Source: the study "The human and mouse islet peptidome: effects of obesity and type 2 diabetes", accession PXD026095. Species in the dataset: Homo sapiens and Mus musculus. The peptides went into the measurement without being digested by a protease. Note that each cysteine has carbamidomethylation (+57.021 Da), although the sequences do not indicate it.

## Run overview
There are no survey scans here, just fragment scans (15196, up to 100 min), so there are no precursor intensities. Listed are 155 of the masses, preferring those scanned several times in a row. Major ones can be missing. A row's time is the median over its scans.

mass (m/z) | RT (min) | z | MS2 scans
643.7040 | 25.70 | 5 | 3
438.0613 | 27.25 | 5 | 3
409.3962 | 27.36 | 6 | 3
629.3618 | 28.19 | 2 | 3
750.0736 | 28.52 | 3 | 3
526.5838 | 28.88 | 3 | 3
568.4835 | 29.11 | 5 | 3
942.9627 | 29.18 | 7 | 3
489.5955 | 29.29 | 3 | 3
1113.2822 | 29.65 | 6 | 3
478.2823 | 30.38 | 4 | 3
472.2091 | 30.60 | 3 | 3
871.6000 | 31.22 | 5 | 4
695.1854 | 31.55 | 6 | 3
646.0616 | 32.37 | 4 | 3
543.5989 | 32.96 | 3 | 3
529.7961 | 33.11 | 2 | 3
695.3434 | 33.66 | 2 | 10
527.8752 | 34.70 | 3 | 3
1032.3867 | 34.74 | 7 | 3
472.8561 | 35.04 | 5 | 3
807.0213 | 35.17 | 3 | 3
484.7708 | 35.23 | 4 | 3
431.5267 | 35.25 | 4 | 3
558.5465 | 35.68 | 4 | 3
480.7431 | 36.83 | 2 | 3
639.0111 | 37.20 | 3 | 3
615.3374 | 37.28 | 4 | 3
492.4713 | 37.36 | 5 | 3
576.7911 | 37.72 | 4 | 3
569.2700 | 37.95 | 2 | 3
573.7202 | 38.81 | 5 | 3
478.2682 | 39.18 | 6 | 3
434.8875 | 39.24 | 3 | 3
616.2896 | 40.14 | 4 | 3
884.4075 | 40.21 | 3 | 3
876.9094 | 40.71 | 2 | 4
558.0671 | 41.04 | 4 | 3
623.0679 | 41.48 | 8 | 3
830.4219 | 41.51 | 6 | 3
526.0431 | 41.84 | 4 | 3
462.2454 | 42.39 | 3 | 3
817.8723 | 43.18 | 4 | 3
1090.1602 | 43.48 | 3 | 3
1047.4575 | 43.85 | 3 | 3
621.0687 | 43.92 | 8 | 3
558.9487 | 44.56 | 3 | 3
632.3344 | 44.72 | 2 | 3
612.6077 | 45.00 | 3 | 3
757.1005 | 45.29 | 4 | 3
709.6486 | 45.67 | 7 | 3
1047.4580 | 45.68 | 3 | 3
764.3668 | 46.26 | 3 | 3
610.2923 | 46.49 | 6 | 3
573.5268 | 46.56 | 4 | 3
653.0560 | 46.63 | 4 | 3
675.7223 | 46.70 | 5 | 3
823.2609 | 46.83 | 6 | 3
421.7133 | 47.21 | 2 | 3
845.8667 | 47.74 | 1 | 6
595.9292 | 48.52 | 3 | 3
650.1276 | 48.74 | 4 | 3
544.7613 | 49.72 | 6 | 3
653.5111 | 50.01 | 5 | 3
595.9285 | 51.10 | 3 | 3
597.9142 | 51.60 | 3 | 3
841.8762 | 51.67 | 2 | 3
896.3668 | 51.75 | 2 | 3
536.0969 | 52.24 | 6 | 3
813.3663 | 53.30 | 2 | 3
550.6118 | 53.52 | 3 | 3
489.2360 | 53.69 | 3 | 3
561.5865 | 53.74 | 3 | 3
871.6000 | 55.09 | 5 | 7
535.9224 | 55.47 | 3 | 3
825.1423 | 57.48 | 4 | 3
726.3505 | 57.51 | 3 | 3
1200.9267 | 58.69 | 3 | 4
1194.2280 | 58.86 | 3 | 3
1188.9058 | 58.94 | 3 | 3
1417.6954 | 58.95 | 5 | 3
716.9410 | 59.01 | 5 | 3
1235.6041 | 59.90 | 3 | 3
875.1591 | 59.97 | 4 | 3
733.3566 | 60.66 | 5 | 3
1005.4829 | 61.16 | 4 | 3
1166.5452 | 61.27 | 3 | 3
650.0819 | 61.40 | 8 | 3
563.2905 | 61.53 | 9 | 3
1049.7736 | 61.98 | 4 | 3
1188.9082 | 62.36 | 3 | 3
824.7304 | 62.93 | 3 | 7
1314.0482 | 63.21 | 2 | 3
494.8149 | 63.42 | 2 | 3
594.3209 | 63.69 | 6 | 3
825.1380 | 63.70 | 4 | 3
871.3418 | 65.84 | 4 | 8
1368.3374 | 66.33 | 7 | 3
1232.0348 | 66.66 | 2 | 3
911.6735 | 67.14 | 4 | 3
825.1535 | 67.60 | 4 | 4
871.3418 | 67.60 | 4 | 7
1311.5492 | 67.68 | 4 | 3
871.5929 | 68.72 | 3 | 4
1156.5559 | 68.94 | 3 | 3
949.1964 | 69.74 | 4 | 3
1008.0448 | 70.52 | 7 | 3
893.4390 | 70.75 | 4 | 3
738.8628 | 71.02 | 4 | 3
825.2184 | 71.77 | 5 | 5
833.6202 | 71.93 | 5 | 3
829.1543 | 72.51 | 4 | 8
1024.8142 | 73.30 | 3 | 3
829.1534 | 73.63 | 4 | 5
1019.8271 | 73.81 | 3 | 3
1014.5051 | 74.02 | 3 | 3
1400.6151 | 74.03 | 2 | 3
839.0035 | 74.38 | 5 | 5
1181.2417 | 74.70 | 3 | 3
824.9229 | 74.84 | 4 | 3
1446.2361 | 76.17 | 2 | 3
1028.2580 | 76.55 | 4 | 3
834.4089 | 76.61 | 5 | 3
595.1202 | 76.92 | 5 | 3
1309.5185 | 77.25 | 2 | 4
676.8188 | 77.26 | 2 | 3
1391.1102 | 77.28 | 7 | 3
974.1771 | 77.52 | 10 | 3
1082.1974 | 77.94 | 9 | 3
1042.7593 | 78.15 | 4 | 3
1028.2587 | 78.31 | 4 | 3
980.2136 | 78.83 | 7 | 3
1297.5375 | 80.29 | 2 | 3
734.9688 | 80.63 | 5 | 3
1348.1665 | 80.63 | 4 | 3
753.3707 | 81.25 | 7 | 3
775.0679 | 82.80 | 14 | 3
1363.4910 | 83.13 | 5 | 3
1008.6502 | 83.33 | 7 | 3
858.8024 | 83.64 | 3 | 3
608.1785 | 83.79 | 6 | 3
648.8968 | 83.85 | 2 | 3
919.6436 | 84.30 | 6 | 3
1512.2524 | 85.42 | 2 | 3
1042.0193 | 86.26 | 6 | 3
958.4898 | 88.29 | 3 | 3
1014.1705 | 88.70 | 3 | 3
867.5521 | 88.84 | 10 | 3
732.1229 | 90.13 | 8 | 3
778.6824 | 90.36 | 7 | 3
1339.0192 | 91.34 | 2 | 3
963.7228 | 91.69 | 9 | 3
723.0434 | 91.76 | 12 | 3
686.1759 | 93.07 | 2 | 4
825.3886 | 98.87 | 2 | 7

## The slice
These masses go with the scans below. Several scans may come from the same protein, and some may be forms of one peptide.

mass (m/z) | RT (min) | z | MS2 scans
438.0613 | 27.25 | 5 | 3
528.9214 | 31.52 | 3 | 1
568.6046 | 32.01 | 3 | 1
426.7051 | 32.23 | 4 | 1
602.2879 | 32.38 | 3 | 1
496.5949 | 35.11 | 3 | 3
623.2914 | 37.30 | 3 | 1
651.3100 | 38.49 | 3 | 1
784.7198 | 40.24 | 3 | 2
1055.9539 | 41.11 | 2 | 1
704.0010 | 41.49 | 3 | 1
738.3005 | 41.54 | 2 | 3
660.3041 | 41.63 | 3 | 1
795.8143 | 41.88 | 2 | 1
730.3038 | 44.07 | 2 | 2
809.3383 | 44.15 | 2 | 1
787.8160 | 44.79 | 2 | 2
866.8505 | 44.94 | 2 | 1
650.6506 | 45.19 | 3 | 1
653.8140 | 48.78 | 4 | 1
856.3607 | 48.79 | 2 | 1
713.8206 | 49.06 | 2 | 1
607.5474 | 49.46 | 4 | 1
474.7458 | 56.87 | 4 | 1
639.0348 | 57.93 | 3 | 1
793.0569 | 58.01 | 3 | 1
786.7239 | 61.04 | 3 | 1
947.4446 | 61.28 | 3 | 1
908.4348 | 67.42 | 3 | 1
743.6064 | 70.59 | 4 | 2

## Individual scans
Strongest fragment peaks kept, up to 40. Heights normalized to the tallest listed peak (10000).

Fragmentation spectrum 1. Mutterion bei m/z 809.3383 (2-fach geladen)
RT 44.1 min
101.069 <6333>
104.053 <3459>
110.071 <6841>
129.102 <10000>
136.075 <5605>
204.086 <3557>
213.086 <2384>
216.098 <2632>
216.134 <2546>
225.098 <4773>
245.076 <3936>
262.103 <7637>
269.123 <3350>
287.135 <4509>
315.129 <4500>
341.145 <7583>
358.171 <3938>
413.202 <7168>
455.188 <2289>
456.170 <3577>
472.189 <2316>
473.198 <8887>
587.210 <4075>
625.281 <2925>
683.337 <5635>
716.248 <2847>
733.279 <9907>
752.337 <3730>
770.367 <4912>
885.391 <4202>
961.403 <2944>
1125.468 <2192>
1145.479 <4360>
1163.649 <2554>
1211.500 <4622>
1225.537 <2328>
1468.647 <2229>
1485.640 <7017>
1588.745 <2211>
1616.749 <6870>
Explained peaks:
y(2): 262.103
y(6): 733.279
y(10): 1145.479
b(3): 287.135
b(4): 358.171
b(5): 473.198
b(7): 683.337
b(8): 770.367
b(9): 885.391
b(12): 1225.537
y(2)-NH3: 245.076
y(6)-NH3: 716.248
b(3)-H2O: 269.123
b(4)-NH3: 341.145
b(5)-H2O: 455.188
b(5)-NH3: 456.170
DP internal: 213.086
SQ internal: 216.098
QAD internal: 315.129
DPLS internal: 413.202
PDQM internal: 472.189
PLSDPD internal: 625.281
immonium M: 104.053
Assignment: ASQADPLSDPDQMNE
Probability correct: 99%
From: Pro-glucagon (GCG, P01275, Homo sapiens)

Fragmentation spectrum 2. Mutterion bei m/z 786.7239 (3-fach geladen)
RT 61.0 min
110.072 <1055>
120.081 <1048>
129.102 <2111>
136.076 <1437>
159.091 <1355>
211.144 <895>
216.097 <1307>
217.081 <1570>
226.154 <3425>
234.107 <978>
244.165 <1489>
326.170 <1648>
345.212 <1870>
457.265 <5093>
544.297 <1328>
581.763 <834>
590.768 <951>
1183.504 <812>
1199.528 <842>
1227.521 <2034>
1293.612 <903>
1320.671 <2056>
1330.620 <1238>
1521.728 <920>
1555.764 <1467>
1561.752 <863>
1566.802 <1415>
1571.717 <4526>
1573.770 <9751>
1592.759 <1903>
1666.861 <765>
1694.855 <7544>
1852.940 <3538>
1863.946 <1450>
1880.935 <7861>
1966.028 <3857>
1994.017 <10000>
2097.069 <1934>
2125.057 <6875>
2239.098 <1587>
Explained peaks:
y(2): 234.107
b(11): 1320.671
b(13): 1566.802
b(14): 1694.855
b(15): 1880.935
b(16): 1994.017
b(17): 2125.057
b(18): 2239.098
y(2)-H2O: 216.097
y(2)-NH3: 217.081
a(14): 1666.861
a(15): 1852.940
a(16): 1966.028
a(17): 2097.069
immonium F: 120.081
immonium Y: 136.076
immonium W: 159.091
Assignment: SKYLDSRRAQDFVQWLMNT
Probability correct: 80%
From: Pro-glucagon (GCG, P01275, Homo sapiens), if the peptide is right

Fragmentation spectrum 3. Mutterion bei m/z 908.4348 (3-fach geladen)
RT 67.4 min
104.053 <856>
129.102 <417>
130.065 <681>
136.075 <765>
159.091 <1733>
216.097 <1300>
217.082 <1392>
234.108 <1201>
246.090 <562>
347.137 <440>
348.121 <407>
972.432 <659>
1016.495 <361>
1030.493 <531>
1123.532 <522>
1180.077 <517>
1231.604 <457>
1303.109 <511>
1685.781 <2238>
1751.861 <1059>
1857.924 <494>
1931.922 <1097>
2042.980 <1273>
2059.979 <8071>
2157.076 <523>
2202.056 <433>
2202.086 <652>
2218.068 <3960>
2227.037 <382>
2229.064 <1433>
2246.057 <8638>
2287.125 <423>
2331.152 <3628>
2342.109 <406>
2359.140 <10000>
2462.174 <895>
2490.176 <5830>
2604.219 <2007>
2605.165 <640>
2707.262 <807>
Explained peaks:
y(2): 234.108
y(14): 1751.861
b(8): 972.432
b(14): 1685.781
b(16): 1931.922
b(17): 2059.979
b(17)²⁺: 1030.493
b(18): 2246.057
b(18)²⁺: 1123.532
b(19): 2359.140
b(19)²⁺: 1180.077
b(20): 2490.176
b(21): 2604.219
y(2)-H2O: 216.097
y(2)-NH3: 217.082
y(3)-H2O: 347.137
b(3)-H2O: 348.121
b(19)-NH3: 2342.109
a(18): 2218.068
a(19): 2331.152
a(20): 2462.174
MN internal: 246.090
immonium M: 104.053
immonium Y: 136.075
immonium W: 159.091
Assignment: SDYSKYLDSRRAQDFVQWLMNT
Probability correct: 90%
From: Pro-glucagon (GCG, P01275, Homo sapiens)

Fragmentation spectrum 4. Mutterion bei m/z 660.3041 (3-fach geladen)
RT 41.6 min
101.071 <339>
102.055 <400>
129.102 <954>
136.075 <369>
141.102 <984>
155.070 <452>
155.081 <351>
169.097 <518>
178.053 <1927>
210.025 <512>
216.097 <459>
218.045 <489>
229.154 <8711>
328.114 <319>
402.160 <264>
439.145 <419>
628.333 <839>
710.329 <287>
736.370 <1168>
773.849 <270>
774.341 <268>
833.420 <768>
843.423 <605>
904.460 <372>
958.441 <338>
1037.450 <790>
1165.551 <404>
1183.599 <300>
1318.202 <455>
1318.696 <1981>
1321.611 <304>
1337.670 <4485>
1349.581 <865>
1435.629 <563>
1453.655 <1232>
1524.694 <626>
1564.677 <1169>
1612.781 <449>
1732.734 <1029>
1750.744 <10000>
Explained peaks:
y(2): 229.154
b(3): 328.114
b(12): 1349.581
b(14): 1564.677
b(16): 1750.744
b(4)-H2O: 439.145
b(14)-H2O²⁺: 773.849
b(14)-NH3²⁺: 774.341
b(16)-H2O: 1732.734
SQ internal: 216.097
SQAD internal: 402.160
immonium Q: 101.071
immonium E: 102.055
Assignment: [-17.0265]-QDTEEKSRSFSASQADPL
Probability correct: 60%
From: Pro-glucagon (GCG, P01275, Homo sapiens), if the peptide is right

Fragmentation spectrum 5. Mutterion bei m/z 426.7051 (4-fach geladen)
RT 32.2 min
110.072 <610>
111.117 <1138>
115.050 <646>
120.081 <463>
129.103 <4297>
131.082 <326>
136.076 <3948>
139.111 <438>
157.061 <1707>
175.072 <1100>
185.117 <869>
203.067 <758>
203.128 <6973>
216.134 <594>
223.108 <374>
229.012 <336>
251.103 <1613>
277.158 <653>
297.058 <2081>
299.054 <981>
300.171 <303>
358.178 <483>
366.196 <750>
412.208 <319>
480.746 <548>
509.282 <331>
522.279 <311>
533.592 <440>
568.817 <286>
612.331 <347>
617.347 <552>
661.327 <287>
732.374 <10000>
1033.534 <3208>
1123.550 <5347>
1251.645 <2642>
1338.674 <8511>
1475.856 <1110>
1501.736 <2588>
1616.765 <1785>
Explained peaks:
y(6): 732.374
y(8)²⁺: 480.746
y(9): 1123.550
y(10): 1251.645
y(11): 1338.674
y(12): 1501.736
y(13): 1616.765
b(2): 203.067
y(6)-NH3²⁺: 358.178
y(11)-NH3²⁺: 661.327
a(2): 175.072
SK internal: 216.134
YS-CO internal: 223.108
YS internal: 251.103
immonium Y: 136.076
Assignment: SDYSKYLDSRRAQD
Probability correct: 99%
From: Pro-glucagon (GCG, P01275, Homo sapiens)

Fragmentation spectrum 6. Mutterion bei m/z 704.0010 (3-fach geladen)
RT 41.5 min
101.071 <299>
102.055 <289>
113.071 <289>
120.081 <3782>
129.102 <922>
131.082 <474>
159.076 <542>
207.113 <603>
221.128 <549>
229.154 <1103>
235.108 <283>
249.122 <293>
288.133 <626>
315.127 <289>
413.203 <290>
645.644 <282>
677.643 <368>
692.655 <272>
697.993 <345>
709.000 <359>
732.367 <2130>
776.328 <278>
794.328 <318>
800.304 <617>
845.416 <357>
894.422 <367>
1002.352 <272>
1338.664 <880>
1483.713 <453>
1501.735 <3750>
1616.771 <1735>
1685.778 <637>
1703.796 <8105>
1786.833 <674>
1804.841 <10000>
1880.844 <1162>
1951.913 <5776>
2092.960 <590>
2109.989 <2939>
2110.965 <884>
Relative to scan 5, this peptide measures about 406.19 Da heavier. Shared peaks include scan 5's y(6), y(11), y(12) and y(13).
Explained peaks:
y(6): 732.367
y(11): 1338.664
y(12): 1501.735
y(13): 1616.771
y(14): 1703.796
y(15): 1804.841
y(16): 1951.913
b(2): 159.076
y(3)-H2O: 315.127
y(12)-H2O: 1483.713
y(14)-H2O: 1685.778
y(15)-H2O: 1786.833
b(3)-H2O: 288.133
a(2): 131.082
prec-H2O³⁺: 697.993
prec: 2109.989
TF-CO internal: 221.128
TF internal: 249.122
immonium Q: 101.071
immonium F: 120.081
Assignment: GTFTSDYSKYLDSRRAQD
Probability correct: 90%
From: Pro-glucagon (GCG, P01275, Homo sapiens)

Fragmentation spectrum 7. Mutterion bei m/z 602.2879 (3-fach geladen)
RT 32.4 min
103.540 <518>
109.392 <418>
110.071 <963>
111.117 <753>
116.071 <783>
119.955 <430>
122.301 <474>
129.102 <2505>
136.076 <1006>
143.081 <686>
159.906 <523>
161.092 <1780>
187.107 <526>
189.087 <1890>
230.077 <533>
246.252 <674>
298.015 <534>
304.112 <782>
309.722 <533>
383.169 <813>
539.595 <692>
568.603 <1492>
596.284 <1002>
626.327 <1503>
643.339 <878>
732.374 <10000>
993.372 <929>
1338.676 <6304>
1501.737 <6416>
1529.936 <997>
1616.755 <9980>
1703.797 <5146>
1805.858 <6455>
Relative to scan 5, this peptide measures about 101.05 Da heavier. Recurring here: that scan's y(6), y(11), y(12) and y(13). Moved by the same mass: that scan's b(2) to 304.112 (b(3) here).
Explained peaks:
y(6): 732.374
y(10)²⁺: 626.327
y(11): 1338.676
y(12): 1501.737
y(13): 1616.755
y(13)³⁺: 539.595
y(14): 1703.797
y(14)³⁺: 568.603
b(2): 189.087
b(3): 304.112
a(2): 161.092
prec-H2O³⁺: 596.284
immonium Y: 136.076
Assignment: TSDYSKYLDSRRAQD
Probability correct: 90%
From: Pro-glucagon (GCG, P01275, Homo sapiens)

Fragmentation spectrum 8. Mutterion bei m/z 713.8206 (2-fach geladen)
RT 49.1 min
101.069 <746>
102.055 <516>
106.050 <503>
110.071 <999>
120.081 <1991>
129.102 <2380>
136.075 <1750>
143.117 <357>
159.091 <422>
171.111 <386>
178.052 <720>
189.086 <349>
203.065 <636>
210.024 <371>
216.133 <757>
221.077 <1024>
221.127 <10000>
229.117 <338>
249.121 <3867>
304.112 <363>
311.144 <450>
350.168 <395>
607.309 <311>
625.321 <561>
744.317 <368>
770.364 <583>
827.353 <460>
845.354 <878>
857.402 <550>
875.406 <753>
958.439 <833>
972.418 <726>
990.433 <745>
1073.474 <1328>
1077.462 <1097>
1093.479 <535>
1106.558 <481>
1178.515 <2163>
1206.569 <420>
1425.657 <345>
Explained peaks:
y(1): 106.050
y(2): 221.077
y(5): 625.321
y(7): 875.406
y(8): 990.433
y(9): 1077.462
y(10): 1178.515
b(2): 249.121
b(3): 350.168
b(9): 1093.479
b(10): 1206.569
y(2)-H2O: 203.065
y(5)-H2O: 607.309
y(7)-H2O: 857.402
y(8)-H2O: 972.418
a(2): 221.127
TS internal: 189.086
SK internal: 216.133
LD internal: 229.117
TSD internal: 304.112
immonium F: 120.081
immonium Y: 136.075
Assignment: TFTSDYSKYLDS
Probability correct: 99%
From: Pro-glucagon (GCG, P01275, Homo sapiens)

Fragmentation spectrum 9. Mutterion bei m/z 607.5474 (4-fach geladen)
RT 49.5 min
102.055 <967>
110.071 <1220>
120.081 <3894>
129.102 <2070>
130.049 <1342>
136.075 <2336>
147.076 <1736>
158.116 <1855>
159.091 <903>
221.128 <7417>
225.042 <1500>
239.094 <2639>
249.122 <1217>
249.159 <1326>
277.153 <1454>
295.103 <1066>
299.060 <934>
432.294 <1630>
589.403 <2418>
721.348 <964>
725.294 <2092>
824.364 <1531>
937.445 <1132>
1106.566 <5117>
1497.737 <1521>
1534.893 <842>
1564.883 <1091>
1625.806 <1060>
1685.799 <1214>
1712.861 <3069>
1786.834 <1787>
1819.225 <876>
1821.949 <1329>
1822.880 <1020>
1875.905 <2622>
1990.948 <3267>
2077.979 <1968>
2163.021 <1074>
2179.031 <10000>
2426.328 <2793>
Against scan 8, this peptide measures about 1000.53 Da heavier. Recurring here: scan 8's b(2). Shifted by that mass: that scan's y(1) to 1106.566 (y(9) here), y(8) to 1990.948 (y(16) here), y(9) to 2077.979 (y(17) here), y(10) to 2179.031 (y(18) here).
Explained peaks:
y(1): 147.076
y(9): 1106.566
y(12): 1497.737
y(14): 1712.861
y(16): 1990.948
y(17): 2077.979
y(18): 2179.031
b(2): 249.122
y(1)-NH3: 130.049
a(2): 221.128
YL-CO internal: 249.159
YL internal: 277.153
immonium F: 120.081
immonium Y: 136.075
Assignment: TFTSDYSKYLDSRRAQDFVQ
Probability correct: 90%
From: Pro-glucagon (GCG, P01275, Homo sapiens)

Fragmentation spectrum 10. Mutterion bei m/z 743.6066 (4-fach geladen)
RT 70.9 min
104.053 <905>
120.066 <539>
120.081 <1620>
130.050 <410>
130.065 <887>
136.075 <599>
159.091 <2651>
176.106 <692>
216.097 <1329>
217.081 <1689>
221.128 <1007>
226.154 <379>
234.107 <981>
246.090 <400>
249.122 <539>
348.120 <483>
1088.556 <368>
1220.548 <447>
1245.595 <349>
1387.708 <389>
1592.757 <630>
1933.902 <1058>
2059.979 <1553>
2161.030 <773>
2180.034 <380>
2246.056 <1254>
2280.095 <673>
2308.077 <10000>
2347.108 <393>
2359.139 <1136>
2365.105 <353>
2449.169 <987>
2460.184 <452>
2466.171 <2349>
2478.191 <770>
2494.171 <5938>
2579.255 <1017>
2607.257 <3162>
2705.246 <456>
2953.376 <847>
Relative to scan 3, the neutral mass is about 248.11 Da heavier. Recurring here: scan 3's y(2). Moved by the same mass: scan 3's b(8) to 1220.548 (b(10) here), b(14) to 1933.902 (b(16) here), b(16) to 2180.034 (b(18) here), b(17) to 2308.077 (b(19) here), b(18) to 2494.171 (b(20) here).
Explained peaks:
y(1): 120.066
y(2): 234.107
b(2): 249.122
b(10): 1220.548
b(16): 1933.902
b(18): 2180.034
b(19): 2308.077
b(20): 2494.171
b(21): 2607.257
y(2)-H2O: 216.097
y(2)-NH3: 217.081
y(3)-NH3: 348.120
y(22)-H2O: 2705.246
a(2): 221.128
a(19): 2280.095
a(20): 2466.171
a(21): 2579.255
MN internal: 246.090
immonium M: 104.053
immonium F: 120.081
immonium Y: 136.075
immonium W: 159.091
Assignment: FTSDYSKYLDSRRAQDFVQWLMNT
Probability correct: 90%
From: Pro-glucagon (GCG, P01275, Homo sapiens)

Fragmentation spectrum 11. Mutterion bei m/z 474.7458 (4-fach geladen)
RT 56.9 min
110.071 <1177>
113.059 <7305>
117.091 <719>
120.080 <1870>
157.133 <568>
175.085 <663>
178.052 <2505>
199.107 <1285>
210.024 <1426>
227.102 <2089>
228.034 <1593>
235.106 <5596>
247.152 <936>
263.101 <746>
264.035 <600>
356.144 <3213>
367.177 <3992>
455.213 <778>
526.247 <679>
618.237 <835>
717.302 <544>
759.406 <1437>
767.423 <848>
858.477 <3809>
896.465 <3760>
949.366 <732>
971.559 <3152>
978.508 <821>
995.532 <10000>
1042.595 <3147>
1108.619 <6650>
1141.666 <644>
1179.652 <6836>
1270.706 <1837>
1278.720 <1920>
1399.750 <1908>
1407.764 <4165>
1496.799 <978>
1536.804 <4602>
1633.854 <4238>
Explained peaks:
y(6): 767.423
y(7): 896.465
y(8): 995.532
y(9): 1108.619
y(10): 1179.652
y(11): 1278.720
y(12): 1407.764
y(13): 1536.804
y(14): 1633.854
b(2): 263.101
b(5): 618.237
b(6): 717.302
y(8)-NH3: 978.508
a(2): 235.106
PE-CO internal: 199.107
PE internal: 227.102
PEE internal: 356.144
PEEV internal: 455.213
PEEVA internal: 526.247
immonium H: 110.071
immonium F: 120.080
Assignment: DFPEEVAIVEELGRRH
Probability correct: 99%
From: Pro-glucagon (GCG, P01275, Homo sapiens)

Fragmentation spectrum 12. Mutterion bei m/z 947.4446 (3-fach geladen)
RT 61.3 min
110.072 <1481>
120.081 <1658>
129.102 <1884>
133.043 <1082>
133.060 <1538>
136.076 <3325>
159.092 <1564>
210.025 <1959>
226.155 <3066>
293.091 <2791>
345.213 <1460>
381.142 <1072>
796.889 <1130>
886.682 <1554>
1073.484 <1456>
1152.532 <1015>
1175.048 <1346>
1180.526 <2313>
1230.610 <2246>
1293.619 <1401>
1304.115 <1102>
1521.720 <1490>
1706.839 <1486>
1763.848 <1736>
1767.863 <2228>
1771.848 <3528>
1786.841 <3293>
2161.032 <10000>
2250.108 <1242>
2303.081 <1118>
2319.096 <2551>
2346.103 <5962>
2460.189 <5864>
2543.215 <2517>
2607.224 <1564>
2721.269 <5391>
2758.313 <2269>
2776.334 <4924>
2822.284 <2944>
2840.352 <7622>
Explained peaks:
y(3): 381.142
y(14): 1767.863
b(9): 1073.484
b(15): 1786.841
b(18): 2161.032
b(20): 2460.189
b(20)²⁺: 1230.610
b(21): 2607.224
b(21)²⁺: 1304.115
b(22): 2721.269
b(21)-CH4SO: 2543.215
immonium F: 120.081
immonium Y: 136.076
immonium W: 159.092
Assignment: TSDYSKYLDSRRAQDFVQWLM[+15.9949]NT
Probability correct: 80%
From: Pro-glucagon (GCG, P01275, Homo sapiens), if the peptide is right

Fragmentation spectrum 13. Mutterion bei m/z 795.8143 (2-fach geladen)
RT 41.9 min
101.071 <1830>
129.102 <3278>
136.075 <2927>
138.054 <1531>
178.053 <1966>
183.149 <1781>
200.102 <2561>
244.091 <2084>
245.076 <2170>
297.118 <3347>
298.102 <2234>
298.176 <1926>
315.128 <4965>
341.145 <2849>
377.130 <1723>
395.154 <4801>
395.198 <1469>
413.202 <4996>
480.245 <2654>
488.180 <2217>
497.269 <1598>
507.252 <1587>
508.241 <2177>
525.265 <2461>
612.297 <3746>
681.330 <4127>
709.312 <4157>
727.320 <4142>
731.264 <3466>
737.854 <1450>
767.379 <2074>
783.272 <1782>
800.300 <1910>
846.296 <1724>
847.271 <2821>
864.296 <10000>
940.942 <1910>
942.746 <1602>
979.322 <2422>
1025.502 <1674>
Explained peaks:
y(3): 377.130
y(7): 864.296
y(8): 979.322
b(2): 200.102
b(3): 315.128
b(5): 525.265
b(6): 612.297
b(7): 727.320
y(2)-H2O: 245.076
y(7)-CH4SO: 800.300
y(7)-H2O: 846.296
y(7)-NH3: 847.271
b(3)-H2O: 297.118
b(3)-NH3: 298.102
b(4)-NH3: 395.154
b(5)-H2O: 507.252
b(5)-NH3: 508.241
b(7)-H2O: 709.312
a(1): 101.071
a(5): 497.269
DQ internal: 244.091
PLS internal: 298.176
PDQ internal: 341.145
DPLS internal: 413.202
PDQM[+15.9949] internal: 488.180
PDQM[+15.9949]NE internal: 731.264
Assignment: QADPLSDPDQM[+15.9949]NED
Probability correct: 90%
From: Pro-glucagon (GCG, P01275, Homo sapiens)

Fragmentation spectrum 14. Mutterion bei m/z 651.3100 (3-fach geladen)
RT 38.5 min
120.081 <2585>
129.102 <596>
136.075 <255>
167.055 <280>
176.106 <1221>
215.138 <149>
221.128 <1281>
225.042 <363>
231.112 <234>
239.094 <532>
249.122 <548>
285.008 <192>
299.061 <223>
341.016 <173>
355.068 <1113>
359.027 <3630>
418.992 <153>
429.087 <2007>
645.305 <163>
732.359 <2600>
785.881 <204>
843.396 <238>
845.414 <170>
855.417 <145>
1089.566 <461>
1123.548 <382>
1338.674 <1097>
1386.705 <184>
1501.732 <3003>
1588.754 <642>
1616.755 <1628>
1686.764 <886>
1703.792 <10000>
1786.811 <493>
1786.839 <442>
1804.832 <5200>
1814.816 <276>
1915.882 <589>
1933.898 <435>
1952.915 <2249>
Compared with scan 7, this peptide measures about 147.07 Da heavier. Shared peaks include that scan's y(11), y(12), y(13) and y(14).
Explained peaks:
y(9): 1123.548
y(11): 1338.674
y(12): 1501.732
y(13): 1616.755
y(14): 1703.792
y(15): 1804.832
b(2): 249.122
y(14)-NH3: 1686.764
y(14)-H2O²⁺: 843.396
y(15)-H2O: 1786.839
b(2)-H2O: 231.112
a(2): 221.128
prec-H2O³⁺: 645.305
immonium F: 120.081
immonium Y: 136.075
Assignment: FTSDYSKYLDSRRAQD
Probability correct: 90%
From: Pro-glucagon (GCG, P01275, Homo sapiens)

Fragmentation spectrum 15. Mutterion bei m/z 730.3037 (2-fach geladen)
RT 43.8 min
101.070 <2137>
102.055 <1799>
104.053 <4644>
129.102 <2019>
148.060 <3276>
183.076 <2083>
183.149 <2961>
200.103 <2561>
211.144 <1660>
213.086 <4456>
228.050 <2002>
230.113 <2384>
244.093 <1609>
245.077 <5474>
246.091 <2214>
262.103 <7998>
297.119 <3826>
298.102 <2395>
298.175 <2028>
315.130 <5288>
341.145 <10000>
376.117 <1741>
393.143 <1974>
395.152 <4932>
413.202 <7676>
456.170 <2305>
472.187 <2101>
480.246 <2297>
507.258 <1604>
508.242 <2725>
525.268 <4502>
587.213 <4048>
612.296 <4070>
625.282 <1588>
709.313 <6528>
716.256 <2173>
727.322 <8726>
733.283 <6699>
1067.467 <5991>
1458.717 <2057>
Compared with scan 1, the neutral mass is about 158.07 Da lighter. Recurring here: that scan's y(2) and y(6). Moved by the same mass: that scan's b(4) to 200.103 (b(2) here), b(5) to 315.130 (b(3) here), b(7) to 525.268 (b(5) here), b(8) to 612.296 (b(6) here), b(9) to 727.322 (b(7) here).
Explained peaks:
y(1): 148.060
y(2): 262.103
y(3): 393.143
y(6): 733.283
b(2): 200.103
b(3): 315.130
b(5): 525.268
b(6): 612.296
b(7): 727.322
b(10): 1067.467
y(2)-H2O: 244.093
y(2)-NH3: 245.077
y(3)-NH3: 376.117
y(6)-NH3: 716.256
b(2)-NH3: 183.076
b(3)-H2O: 297.119
b(3)-NH3: 298.102
b(4)-NH3: 395.152
b(5)-H2O: 507.258
b(5)-NH3: 508.242
b(7)-H2O: 709.313
a(1): 101.070
PL-CO internal: 183.149
PL internal: 211.144
DP internal: 213.086
MN internal: 246.091
PLS internal: 298.175
PDQ internal: 341.145
DPLS internal: 413.202
DPDQ internal: 456.170
PDQM internal: 472.187
PLSDPD internal: 625.282
immonium E: 102.055
immonium M: 104.053
Assignment: QADPLSDPDQMNE
Probability correct: 99%
From: Pro-glucagon (GCG, P01275, Homo sapiens)

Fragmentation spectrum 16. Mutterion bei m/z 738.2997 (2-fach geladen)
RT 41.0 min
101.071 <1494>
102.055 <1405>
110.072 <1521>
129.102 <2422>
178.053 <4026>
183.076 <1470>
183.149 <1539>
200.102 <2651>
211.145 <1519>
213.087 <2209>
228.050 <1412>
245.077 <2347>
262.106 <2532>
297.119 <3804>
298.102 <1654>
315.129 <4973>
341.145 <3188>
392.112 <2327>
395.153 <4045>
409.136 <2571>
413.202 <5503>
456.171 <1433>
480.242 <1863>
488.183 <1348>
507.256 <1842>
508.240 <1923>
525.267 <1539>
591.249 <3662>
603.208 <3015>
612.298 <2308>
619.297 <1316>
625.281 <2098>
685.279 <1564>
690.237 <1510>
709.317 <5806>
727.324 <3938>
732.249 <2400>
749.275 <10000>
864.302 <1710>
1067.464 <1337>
Against scan 15, the neutral mass is about 15.99 Da heavier. Recurring here: scan 15's b(2), b(3), b(5), b(6), b(7), b(10) and y(2). Moved by the same mass: scan 15's y(3) to 409.136, y(6) to 749.275.
Explained peaks:
y(2): 262.106
y(3): 409.136
y(6): 749.275
y(7): 864.302
b(2): 200.102
b(3): 315.129
b(5): 525.267
b(6): 612.298
b(7): 727.324
b(10): 1067.464
y(2)-NH3: 245.077
y(3)-NH3: 392.112
y(6)-CH4SO: 685.279
y(6)-NH3: 732.249
b(2)-NH3: 183.076
b(3)-H2O: 297.119
b(3)-NH3: 298.102
b(4)-NH3: 395.153
b(5)-H2O: 507.256
b(5)-NH3: 508.240
b(7)-H2O: 709.317
a(1): 101.071
PL-CO internal: 183.149
PL internal: 211.145
DP internal: 213.087
PDQ internal: 341.145
DPLS internal: 413.202
DPDQ internal: 456.171
PDQM[+15.9949] internal: 488.183
PLSDPD internal: 625.281
immonium E: 102.055
Assignment: QADPLSDPDQM[+15.9949]NE
Probability correct: 99%
From: Pro-glucagon (GCG, P01275, Homo sapiens)

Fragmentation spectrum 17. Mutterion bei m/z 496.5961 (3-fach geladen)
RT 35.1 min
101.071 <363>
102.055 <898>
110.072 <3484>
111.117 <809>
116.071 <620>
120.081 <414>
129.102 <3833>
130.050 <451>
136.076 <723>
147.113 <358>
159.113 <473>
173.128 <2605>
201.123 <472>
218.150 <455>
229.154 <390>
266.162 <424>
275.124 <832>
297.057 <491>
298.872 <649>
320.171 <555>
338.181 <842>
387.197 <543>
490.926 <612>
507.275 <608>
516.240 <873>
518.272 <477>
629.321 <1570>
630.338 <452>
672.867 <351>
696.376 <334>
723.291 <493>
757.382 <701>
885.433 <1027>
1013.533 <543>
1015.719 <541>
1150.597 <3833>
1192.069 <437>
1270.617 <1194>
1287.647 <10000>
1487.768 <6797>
Explained peaks:
y(1): 116.071
y(3): 387.197
y(4): 516.240
y(5): 629.321
y(6): 757.382
y(7): 885.433
y(8): 1013.533
y(8)²⁺: 507.275
y(9): 1150.597
y(10): 1287.647
b(2): 201.123
b(3): 338.181
y(10)-NH3: 1270.617
b(3)-H2O: 320.171
a(2): 173.128
prec-NH3³⁺: 490.926
prec: 1487.768
HK internal: 266.162
HH internal: 275.124
immonium Q: 101.071
immonium E: 102.055
immonium H: 110.072
Assignment: SLHHKQQLERDP
Probability correct: 99%
From: Neuroendocrine convertase 2 (PCSK2, P16519, Homo sapiens)

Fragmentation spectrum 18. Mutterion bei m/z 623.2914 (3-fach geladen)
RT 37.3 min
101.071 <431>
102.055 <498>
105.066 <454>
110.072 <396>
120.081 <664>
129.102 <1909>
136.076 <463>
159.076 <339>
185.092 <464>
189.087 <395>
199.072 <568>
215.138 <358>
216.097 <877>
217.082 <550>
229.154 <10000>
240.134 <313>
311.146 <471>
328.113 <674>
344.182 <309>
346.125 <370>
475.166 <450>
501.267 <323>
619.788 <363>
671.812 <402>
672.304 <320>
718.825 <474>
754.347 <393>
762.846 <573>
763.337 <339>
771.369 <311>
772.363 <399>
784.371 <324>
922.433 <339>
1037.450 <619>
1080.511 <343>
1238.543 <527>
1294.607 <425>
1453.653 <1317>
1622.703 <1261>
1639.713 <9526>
Explained peaks:
y(2): 229.154
y(3): 344.182
b(2): 217.082
b(3): 346.125
b(4): 475.166
b(11)²⁺: 619.788
b(13): 1453.653
b(14)²⁺: 762.846
b(15): 1639.713
b(2)-H2O: 199.072
b(3)-H2O: 328.113
b(13)-NH3²⁺: 718.825
b(15)-NH3: 1622.703
a(2): 189.087
SA internal: 159.076
SQ internal: 216.097
immonium Q: 101.071
immonium E: 102.055
immonium F: 120.081
Assignment: DTEEKSRSFSASQADPL
Probability correct: 99%
From: Pro-glucagon (GCG, P01275, Homo sapiens)

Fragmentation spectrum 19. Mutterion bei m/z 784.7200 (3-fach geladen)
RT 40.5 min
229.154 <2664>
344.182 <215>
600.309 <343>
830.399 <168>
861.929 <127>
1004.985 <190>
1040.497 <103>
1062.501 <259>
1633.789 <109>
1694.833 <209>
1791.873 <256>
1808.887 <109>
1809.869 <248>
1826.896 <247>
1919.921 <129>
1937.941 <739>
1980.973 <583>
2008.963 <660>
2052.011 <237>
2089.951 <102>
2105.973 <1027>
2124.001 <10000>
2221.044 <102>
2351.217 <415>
Against scan 18, this peptide measures about 484.29 Da heavier. The peaks in common include that scan's y(2) and y(3). Shifted by that mass, divided by the ion's charge: scan 18's b(3) to 830.399 (b(7) here), b(11)²⁺ to 861.929 (b(15)²⁺ here), b(13) to 1937.941 (b(17) here), b(14)²⁺ to 1004.985 (b(18)²⁺ here), b(15) to 2124.001 (b(19) here).
Explained peaks:
y(2): 229.154
y(3): 344.182
b(5): 600.309
b(7): 830.399
b(15)²⁺: 861.929
b(16): 1809.869
b(17): 1937.941
b(18): 2008.963
b(18)²⁺: 1004.985
b(19): 2124.001
b(19)²⁺: 1062.501
b(20): 2221.044
b(14)-H2O: 1633.789
b(16)-H2O: 1791.873
b(17)-H2O: 1919.921
b(19)-H2O: 2105.973
a(18): 1980.973
Assignment: RSLQDTEEKSRSFSASQADPL
Probability correct: 90%
From: Pro-glucagon (GCG, P01275, Homo sapiens)

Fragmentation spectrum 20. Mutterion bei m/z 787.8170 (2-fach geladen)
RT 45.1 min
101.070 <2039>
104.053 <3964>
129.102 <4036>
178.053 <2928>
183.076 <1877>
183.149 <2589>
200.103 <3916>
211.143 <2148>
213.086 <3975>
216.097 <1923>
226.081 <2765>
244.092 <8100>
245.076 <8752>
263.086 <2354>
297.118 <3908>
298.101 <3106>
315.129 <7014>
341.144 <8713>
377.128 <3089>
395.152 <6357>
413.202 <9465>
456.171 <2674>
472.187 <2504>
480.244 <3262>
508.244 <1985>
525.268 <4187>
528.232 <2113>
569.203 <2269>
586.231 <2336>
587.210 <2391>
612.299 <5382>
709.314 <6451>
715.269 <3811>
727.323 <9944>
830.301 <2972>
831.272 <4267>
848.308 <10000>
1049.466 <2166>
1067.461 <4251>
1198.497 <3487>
Compared with scan 13, this peptide measures about 15.99 Da lighter. Shared peaks include that scan's b(2), b(3), b(5), b(6), b(7) and y(3). Shifted by that mass: that scan's y(7) to 848.308.
Explained peaks:
y(2): 263.086
y(3): 377.128
y(7): 848.308
b(2): 200.103
b(3): 315.129
b(5): 525.268
b(6): 612.299
b(7): 727.323
b(10): 1067.461
b(11): 1198.497
y(2)-H2O: 245.076
y(7)-H2O: 830.301
y(7)-NH3: 831.272
b(2)-NH3: 183.076
b(3)-H2O: 297.118
b(3)-NH3: 298.101
b(4)-NH3: 395.152
b(5)-NH3: 508.244
b(7)-H2O: 709.314
a(1): 101.070
PL-CO internal: 183.149
PL internal: 211.143
DP internal: 213.086
DQ-CO internal: 216.097
DQ internal: 244.092
PDQ internal: 341.144
DPLS internal: 413.202
DPDQ internal: 456.171
PDQM internal: 472.187
PDQMN internal: 586.231
PDQMNE internal: 715.269
immonium M: 104.053
Assignment: QADPLSDPDQMNED
Probability correct: 99%
From: Pro-glucagon (GCG, P01275, Homo sapiens)

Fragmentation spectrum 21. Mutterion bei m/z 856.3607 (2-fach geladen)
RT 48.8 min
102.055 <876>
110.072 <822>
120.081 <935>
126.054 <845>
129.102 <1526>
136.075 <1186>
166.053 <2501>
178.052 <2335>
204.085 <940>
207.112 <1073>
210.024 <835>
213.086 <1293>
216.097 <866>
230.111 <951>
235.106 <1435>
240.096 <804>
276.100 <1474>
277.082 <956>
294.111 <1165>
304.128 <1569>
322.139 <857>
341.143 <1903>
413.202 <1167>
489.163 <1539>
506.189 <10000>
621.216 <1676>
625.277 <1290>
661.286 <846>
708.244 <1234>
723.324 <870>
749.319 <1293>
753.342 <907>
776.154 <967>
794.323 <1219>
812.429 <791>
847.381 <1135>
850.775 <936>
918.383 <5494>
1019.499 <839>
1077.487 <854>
Explained peaks:
y(1): 166.053
y(2): 294.111
y(4): 506.189
y(5): 621.216
y(6): 708.244
y(8): 918.383
b(2): 235.106
b(3): 322.139
b(8): 794.323
y(1)-CH4SO: 102.055
y(2)-CH4SO: 230.111
y(2)-H2O: 276.100
y(2)-NH3: 277.082
y(4)-NH3: 489.163
b(3)-H2O: 304.128
b(7)-H2O: 661.286
a(2): 207.112
DP internal: 213.086
SQ internal: 216.097
PDQ internal: 341.143
DPLS internal: 413.202
PLSDPD internal: 625.277
immonium F: 120.081
Assignment: SFSASQADPLSDPDQM[+15.9949]
Probability correct: 99%
From: Pro-glucagon (GCG, P01275, Homo sapiens)

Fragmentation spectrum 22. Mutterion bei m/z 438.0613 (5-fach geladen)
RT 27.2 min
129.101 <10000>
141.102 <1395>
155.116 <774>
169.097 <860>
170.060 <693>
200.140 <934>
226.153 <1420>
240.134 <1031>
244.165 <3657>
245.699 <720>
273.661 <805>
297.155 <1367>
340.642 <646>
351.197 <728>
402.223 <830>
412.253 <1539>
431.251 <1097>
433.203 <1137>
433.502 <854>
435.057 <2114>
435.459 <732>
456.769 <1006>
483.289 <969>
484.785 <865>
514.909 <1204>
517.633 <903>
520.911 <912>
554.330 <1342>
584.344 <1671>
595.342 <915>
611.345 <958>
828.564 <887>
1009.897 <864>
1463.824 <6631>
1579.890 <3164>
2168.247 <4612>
Explained peaks:
y(2): 244.165
y(4): 412.253
y(5): 483.289
y(6): 554.330
y(10)²⁺: 484.785
y(12)²⁺: 584.344
y(15): 1463.824
b(2): 200.140
y(1)-H2O: 129.101
y(2)-H2O: 226.153
b(4)-NH3: 351.197
b(5)-NH3²⁺: 240.134
PAQ internal: 297.155
Assignment: KAPAQKVPAQKATGQKAAPAPK
Probability correct: 90%
From: Large ribosomal subunit protein eL14 (RPL14, P50914, Homo sapiens)

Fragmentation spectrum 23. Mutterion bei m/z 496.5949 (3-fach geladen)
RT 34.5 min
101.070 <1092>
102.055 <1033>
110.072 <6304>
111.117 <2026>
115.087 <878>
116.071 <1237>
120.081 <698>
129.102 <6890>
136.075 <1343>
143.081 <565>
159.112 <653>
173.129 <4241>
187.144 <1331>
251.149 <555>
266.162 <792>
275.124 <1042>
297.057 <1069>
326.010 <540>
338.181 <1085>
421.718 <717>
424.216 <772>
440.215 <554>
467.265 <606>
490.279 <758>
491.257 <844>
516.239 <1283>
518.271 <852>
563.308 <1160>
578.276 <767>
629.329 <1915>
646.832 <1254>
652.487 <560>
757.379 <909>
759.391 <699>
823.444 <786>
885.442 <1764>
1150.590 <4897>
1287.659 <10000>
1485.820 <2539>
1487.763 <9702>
Same precursor as scan 17. Recurring here: scan 17's b(3), y(1), y(4), y(5), y(6), y(7), y(9) and y(10).
Explained peaks:
y(1): 116.071
y(4): 516.239
y(5): 629.329
y(6): 757.379
y(7): 885.442
y(9): 1150.590
y(10): 1287.659
b(3): 338.181
b(7)-NH3²⁺: 421.718
a(2): 173.129
prec: 1487.763
LH internal: 251.149
HK internal: 266.162
HH internal: 275.124
immonium Q: 101.070
immonium E: 102.055
immonium H: 110.072
Assignment: SLHHKQQLERDP
Probability correct: 99%
From: Neuroendocrine convertase 2 (PCSK2, P16519, Homo sapiens)

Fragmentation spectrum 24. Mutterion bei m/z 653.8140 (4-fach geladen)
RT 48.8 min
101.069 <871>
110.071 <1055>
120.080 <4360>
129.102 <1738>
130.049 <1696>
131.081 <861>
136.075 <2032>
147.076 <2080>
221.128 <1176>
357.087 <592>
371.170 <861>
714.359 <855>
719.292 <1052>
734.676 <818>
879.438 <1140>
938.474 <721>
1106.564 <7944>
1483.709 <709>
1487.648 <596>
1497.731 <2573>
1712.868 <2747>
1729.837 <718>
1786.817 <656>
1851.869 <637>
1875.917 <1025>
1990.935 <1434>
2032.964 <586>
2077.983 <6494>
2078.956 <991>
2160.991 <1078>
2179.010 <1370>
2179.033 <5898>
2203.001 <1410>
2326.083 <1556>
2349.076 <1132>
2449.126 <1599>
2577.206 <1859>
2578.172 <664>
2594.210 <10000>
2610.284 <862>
Relative to scan 9, this peptide measures about 185.07 Da heavier. The peaks in common include that scan's y(1), y(9), y(12), y(14), y(16), y(17) and y(18).
Explained peaks:
y(1): 147.076
y(9): 1106.564
y(12): 1497.731
y(14): 1712.868
y(15): 1875.917
y(15)²⁺: 938.474
y(16): 1990.935
y(17): 2077.983
y(18): 2179.033
y(19): 2326.083
y(1)-NH3: 130.049
y(18)-H2O: 2160.991
b(7)-H2O: 719.292
b(19)-NH3: 2203.001
b(20)-H2O: 2349.076
b(21)-NH3: 2449.126
a(1): 101.069
immonium F: 120.080
immonium Y: 136.075
Assignment: QGTFTSDYSKYLDSRRAQDFVQ
Probability correct: 90%
From: Pro-glucagon (GCG, P01275, Homo sapiens)

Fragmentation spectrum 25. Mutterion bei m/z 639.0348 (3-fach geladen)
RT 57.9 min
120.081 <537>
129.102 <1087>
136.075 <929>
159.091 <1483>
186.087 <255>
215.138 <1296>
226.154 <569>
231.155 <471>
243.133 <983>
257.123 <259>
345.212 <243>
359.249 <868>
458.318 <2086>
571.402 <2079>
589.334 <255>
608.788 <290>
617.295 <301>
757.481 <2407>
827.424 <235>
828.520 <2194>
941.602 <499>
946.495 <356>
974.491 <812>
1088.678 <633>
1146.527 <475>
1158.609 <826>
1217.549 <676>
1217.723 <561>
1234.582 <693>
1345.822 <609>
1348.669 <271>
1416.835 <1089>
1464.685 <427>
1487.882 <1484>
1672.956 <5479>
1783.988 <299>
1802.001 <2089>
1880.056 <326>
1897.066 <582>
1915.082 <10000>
Explained peaks:
y(2): 231.155
y(3): 359.249
y(4): 458.318
y(5): 571.402
y(6): 757.481
y(7): 828.520
y(8): 941.602
y(9): 1088.678
y(10): 1217.723
y(11): 1345.822
y(12): 1416.835
y(13): 1487.882
y(15): 1672.956
y(16): 1802.001
b(2): 243.133
b(8): 827.424
b(9): 974.491
b(11): 1158.609
y(16)-H2O: 1783.988
a(2): 215.138
a(9): 946.495
prec: 1915.082
GQ internal: 186.087
GQA internal: 257.123
immonium F: 120.081
immonium W: 159.091
Assignment: LEGQAAKEFIAWLVKGR-[-0.9840]
Probability correct: 99%
From: Pro-glucagon (GCG, P01275, Homo sapiens)

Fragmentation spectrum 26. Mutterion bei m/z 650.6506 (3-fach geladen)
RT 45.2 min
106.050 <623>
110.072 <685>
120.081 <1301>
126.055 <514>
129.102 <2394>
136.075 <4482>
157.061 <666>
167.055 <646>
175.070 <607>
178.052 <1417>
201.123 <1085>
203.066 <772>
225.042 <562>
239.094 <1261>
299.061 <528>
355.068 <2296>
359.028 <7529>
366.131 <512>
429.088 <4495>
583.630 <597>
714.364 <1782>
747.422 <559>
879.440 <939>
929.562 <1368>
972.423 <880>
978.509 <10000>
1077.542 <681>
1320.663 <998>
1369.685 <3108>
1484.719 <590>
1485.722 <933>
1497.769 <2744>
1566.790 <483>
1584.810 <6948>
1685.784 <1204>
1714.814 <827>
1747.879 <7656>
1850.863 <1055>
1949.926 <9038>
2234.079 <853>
Against scan 5, the neutral mass is about 246.14 Da heavier. The peaks in common include scan 5's b(2). Shifted by that mass: that scan's y(6) to 978.509 (y(8) here), y(9) to 1369.685 (y(11) here), y(10) to 1497.769 (y(12) here), y(11) to 1584.810 (y(13) here), y(12) to 1747.879 (y(14) here).
Explained peaks:
y(8): 978.509
y(11): 1369.685
y(12): 1497.769
y(13): 1584.810
y(14): 1747.879
b(2): 203.066
b(3): 366.131
b(8): 972.423
b(14): 1685.784
y(13)-H2O: 1566.790
a(2): 175.070
prec: 1949.926
immonium F: 120.081
immonium Y: 136.075
Assignment: SDYSKYLDSRRAQDFV
Probability correct: 90%
From: Pro-glucagon (GCG, P01275, Homo sapiens)

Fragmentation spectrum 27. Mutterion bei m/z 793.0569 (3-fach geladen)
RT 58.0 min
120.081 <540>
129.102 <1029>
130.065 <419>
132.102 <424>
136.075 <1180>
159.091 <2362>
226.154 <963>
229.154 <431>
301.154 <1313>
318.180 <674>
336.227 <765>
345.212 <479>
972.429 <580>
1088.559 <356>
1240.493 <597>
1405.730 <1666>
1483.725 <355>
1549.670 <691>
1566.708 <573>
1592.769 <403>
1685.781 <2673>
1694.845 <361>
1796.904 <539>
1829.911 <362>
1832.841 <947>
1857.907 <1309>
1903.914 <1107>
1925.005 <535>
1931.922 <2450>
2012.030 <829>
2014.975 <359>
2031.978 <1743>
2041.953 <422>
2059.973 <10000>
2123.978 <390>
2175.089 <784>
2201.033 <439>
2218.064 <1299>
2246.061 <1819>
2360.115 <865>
Against scan 3, the neutral mass is about 346.13 Da lighter. Recurring here: that scan's b(8), b(14), b(16), b(17) and b(18). Moved by the same mass: that scan's y(14) to 1405.730 (y(11) here).
Explained peaks:
y(1): 132.102
y(2): 318.180
y(11): 1405.730
y(14): 1796.904
y(15): 1925.005
y(16): 2012.030
y(17): 2175.089
b(8): 972.429
b(14): 1685.781
b(15): 1832.841
b(16): 1931.922
b(17): 2059.973
b(18): 2246.061
b(17)-H2O: 2041.953
a(16): 1903.914
a(17): 2031.978
a(18): 2218.064
immonium F: 120.081
immonium Y: 136.075
immonium W: 159.091
Assignment: SDYSKYLDSRRAQDFVQWL
Probability correct: 99%
From: Pro-glucagon (GCG, P01275, Homo sapiens)

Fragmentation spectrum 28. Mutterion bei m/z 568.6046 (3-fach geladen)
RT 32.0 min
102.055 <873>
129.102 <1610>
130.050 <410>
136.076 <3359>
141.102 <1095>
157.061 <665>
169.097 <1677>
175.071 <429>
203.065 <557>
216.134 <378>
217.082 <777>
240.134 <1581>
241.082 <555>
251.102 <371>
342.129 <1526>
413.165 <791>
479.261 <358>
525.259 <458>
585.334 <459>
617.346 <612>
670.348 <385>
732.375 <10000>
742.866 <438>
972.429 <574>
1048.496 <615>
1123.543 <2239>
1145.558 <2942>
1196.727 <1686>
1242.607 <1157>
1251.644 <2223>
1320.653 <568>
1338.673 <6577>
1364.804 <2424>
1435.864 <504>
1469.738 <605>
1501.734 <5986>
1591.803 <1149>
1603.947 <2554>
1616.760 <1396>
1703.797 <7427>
The same neutral mass as scan 5, at another charge and at about the same time. The peaks in common include scan 5's b(2), y(6), y(9), y(10), y(11), y(12) and y(13).
Explained peaks:
y(6): 732.375
y(9): 1123.543
y(10): 1251.644
y(11): 1338.673
y(12): 1501.734
y(13): 1616.760
b(2): 203.065
b(8): 972.429
y(11)-H2O: 1320.653
y(12)-NH3²⁺: 742.866
a(2): 175.071
prec: 1703.797
SK internal: 216.134
YS internal: 251.102
immonium Y: 136.076
Assignment: SDYSKYLDSRRAQD
Probability correct: 90%
From: Pro-glucagon (GCG, P01275, Homo sapiens)

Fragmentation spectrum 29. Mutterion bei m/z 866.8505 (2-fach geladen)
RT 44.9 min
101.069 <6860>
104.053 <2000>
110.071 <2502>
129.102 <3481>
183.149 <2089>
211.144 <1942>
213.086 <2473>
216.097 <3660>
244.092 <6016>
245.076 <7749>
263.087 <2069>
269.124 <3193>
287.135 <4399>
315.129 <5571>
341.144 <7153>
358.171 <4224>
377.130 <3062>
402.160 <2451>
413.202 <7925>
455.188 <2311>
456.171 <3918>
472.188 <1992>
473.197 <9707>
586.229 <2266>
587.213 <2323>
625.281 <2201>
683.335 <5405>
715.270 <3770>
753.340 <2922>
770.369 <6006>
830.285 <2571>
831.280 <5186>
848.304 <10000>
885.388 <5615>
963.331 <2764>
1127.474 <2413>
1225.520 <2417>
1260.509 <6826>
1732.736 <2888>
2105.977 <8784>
Against scan 1, the neutral mass is about 115.02 Da heavier. The peaks in common include that scan's b(3), b(4), b(5), b(7), b(8), b(9) and b(12). Moved by the same mass: that scan's y(2) to 377.130 (y(3) here), y(6) to 848.304 (y(7) here), y(10) to 1260.509 (y(11) here).
Explained peaks:
y(2): 263.087
y(3): 377.130
y(7): 848.304
y(8): 963.331
y(11): 1260.509
b(3): 287.135
b(4): 358.171
b(5): 473.197
b(7): 683.335
b(8): 770.369
b(9): 885.388
b(12): 1225.520
y(2)-H2O: 245.076
y(7)-H2O: 830.285
y(7)-NH3: 831.280
b(3)-H2O: 269.124
b(4)-NH3: 341.144
b(5)-H2O: 455.188
b(5)-NH3: 456.171
b(8)-NH3: 753.340
PL-CO internal: 183.149
PL internal: 211.144
DP internal: 213.086
SQ internal: 216.097
DQ internal: 244.092
QAD internal: 315.129
SQAD internal: 402.160
DPLS internal: 413.202
PDQM internal: 472.188
PDQMN internal: 586.229
PLSDPD internal: 625.281
PDQMNE internal: 715.270
immonium M: 104.053
Assignment: ASQADPLSDPDQMNED
Probability correct: 99%
From: Pro-glucagon (GCG, P01275, Homo sapiens)

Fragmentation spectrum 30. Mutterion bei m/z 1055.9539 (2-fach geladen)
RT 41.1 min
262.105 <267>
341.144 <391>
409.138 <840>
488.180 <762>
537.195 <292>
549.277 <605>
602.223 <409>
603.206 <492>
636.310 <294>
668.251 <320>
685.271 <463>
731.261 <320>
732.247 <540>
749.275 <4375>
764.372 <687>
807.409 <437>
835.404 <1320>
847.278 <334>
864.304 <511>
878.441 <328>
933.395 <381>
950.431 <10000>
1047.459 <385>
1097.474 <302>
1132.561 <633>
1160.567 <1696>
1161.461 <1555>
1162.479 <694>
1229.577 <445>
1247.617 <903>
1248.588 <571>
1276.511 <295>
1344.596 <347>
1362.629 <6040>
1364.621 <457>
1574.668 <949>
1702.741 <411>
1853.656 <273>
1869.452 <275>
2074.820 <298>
Compared with scan 16, this peptide measures about 635.31 Da heavier. The peaks in common include scan 16's y(2), y(3), y(6) and y(7). Moved by the same mass: scan 16's b(2) to 835.404 (b(8) here), b(3) to 950.431 (b(9) here), b(5) to 1160.567 (b(11) here), b(6) to 1247.617 (b(12) here), b(7) to 1362.629 (b(13) here).
Explained peaks:
y(2): 262.105
y(3): 409.138
y(4): 537.195
y(6): 749.275
y(7): 864.304
y(10): 1161.461
y(11): 1276.511
b(5): 549.277
b(6): 636.310
b(7): 764.372
b(8): 835.404
b(9): 950.431
b(11): 1160.567
b(12): 1247.617
b(13): 1362.629
b(16): 1702.741
y(6)-H2O: 731.261
y(6)-NH3: 732.247
y(7)-NH3: 847.278
y(10)-CH4SO: 1097.474
b(9)-NH3: 933.395
b(12)-H2O: 1229.577
b(13)-H2O: 1344.596
a(8): 807.409
PDQ internal: 341.144
PDQM[+15.9949] internal: 488.180
PDQM[+15.9949]N internal: 602.223
Assignment: RSFSASQADPLSDPDQM[+15.9949]NE
Probability correct: 99%
From: Pro-glucagon (GCG, P01275, Homo sapiens)

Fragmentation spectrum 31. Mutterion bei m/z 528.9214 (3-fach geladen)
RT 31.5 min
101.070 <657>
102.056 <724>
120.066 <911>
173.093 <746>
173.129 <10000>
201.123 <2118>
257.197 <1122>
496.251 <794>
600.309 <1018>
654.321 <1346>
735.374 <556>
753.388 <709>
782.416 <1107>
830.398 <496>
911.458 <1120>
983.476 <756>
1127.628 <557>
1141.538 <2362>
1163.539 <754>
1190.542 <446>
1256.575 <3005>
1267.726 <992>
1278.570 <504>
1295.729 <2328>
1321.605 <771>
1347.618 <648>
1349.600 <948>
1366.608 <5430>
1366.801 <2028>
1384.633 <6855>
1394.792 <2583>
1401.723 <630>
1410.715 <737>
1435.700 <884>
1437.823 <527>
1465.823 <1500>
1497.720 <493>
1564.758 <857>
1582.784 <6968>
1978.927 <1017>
Explained peaks:
y(6): 654.321
y(7): 782.416
y(8): 911.458
y(10): 1141.538
y(11): 1256.575
y(12): 1384.633
y(13): 1497.720
b(2): 201.123
a(2): 173.129
immonium Q: 101.070
immonium E: 102.056
Assignment: SLQDTEEKSRSFSA
Probability correct: 99%
From: Pro-glucagon (GCG, P01275, Homo sapiens)

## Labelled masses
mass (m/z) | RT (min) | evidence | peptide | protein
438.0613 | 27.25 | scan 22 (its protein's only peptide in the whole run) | KAPAQKVPAQKATGQKAAPAPK | RPL14 (rests on one peptide)
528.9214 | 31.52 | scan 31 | SLQDTEEKSRSFSA | GCG
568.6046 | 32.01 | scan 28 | SDYSKYLDSRRAQD | GCG
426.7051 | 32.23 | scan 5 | SDYSKYLDSRRAQD | GCG
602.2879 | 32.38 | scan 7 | TSDYSKYLDSRRAQD | GCG
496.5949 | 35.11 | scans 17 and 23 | SLHHKQQLERDP | PCSK2
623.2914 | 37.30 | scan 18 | DTEEKSRSFSASQADPL | GCG
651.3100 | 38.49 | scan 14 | FTSDYSKYLDSRRAQD | GCG
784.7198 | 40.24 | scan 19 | RSLQDTEEKSRSFSASQADPL | GCG
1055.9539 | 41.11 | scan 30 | RSFSASQADPLSDPDQM[+15.9949]NE | GCG
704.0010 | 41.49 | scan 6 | GTFTSDYSKYLDSRRAQD | GCG
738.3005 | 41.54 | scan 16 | QADPLSDPDQM[+15.9949]NE | GCG
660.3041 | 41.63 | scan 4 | [-17.0265]-QDTEEKSRSFSASQADPL (uncertain) | GCG, if the peptide is right
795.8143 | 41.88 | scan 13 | QADPLSDPDQM[+15.9949]NED | GCG
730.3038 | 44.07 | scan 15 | QADPLSDPDQMNE | GCG
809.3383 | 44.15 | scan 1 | ASQADPLSDPDQMNE | GCG
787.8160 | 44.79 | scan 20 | QADPLSDPDQMNED | GCG
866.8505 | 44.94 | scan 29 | ASQADPLSDPDQMNED | GCG
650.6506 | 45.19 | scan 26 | SDYSKYLDSRRAQDFV | GCG
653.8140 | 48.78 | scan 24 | QGTFTSDYSKYLDSRRAQDFVQ | GCG
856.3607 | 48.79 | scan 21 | SFSASQADPLSDPDQM[+15.9949] | GCG
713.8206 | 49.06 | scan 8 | TFTSDYSKYLDS | GCG
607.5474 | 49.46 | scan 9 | TFTSDYSKYLDSRRAQDFVQ | GCG
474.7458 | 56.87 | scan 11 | DFPEEVAIVEELGRRH | GCG
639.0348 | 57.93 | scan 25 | LEGQAAKEFIAWLVKGR-[-0.9840] | GCG
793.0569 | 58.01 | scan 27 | SDYSKYLDSRRAQDFVQWL | GCG
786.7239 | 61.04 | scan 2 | SKYLDSRRAQDFVQWLMNT (uncertain) | GCG, if the peptide is right
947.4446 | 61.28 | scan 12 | TSDYSKYLDSRRAQDFVQWLM[+15.9949]NT (uncertain) | GCG, if the peptide is right
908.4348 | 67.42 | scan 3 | SDYSKYLDSRRAQDFVQWLMNT | GCG
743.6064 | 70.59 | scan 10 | FTSDYSKYLDSRRAQDFVQWLMNT | GCG

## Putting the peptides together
- Scans 1, 3, 5, 6, 7, 8, 9, 10, 11, 13, 14, 15, 16, 18, 19, 20, 21, 24, 25, 26, 27, 28, 29, 30 and 31: 22 peptides of Pro-glucagon (GCG, P01275, Homo sapiens). These scans cover residues 21-50, 55-81, 111-127 and 131-146 of its 180 residues. Scans 2, 4 and 12 may belong here too.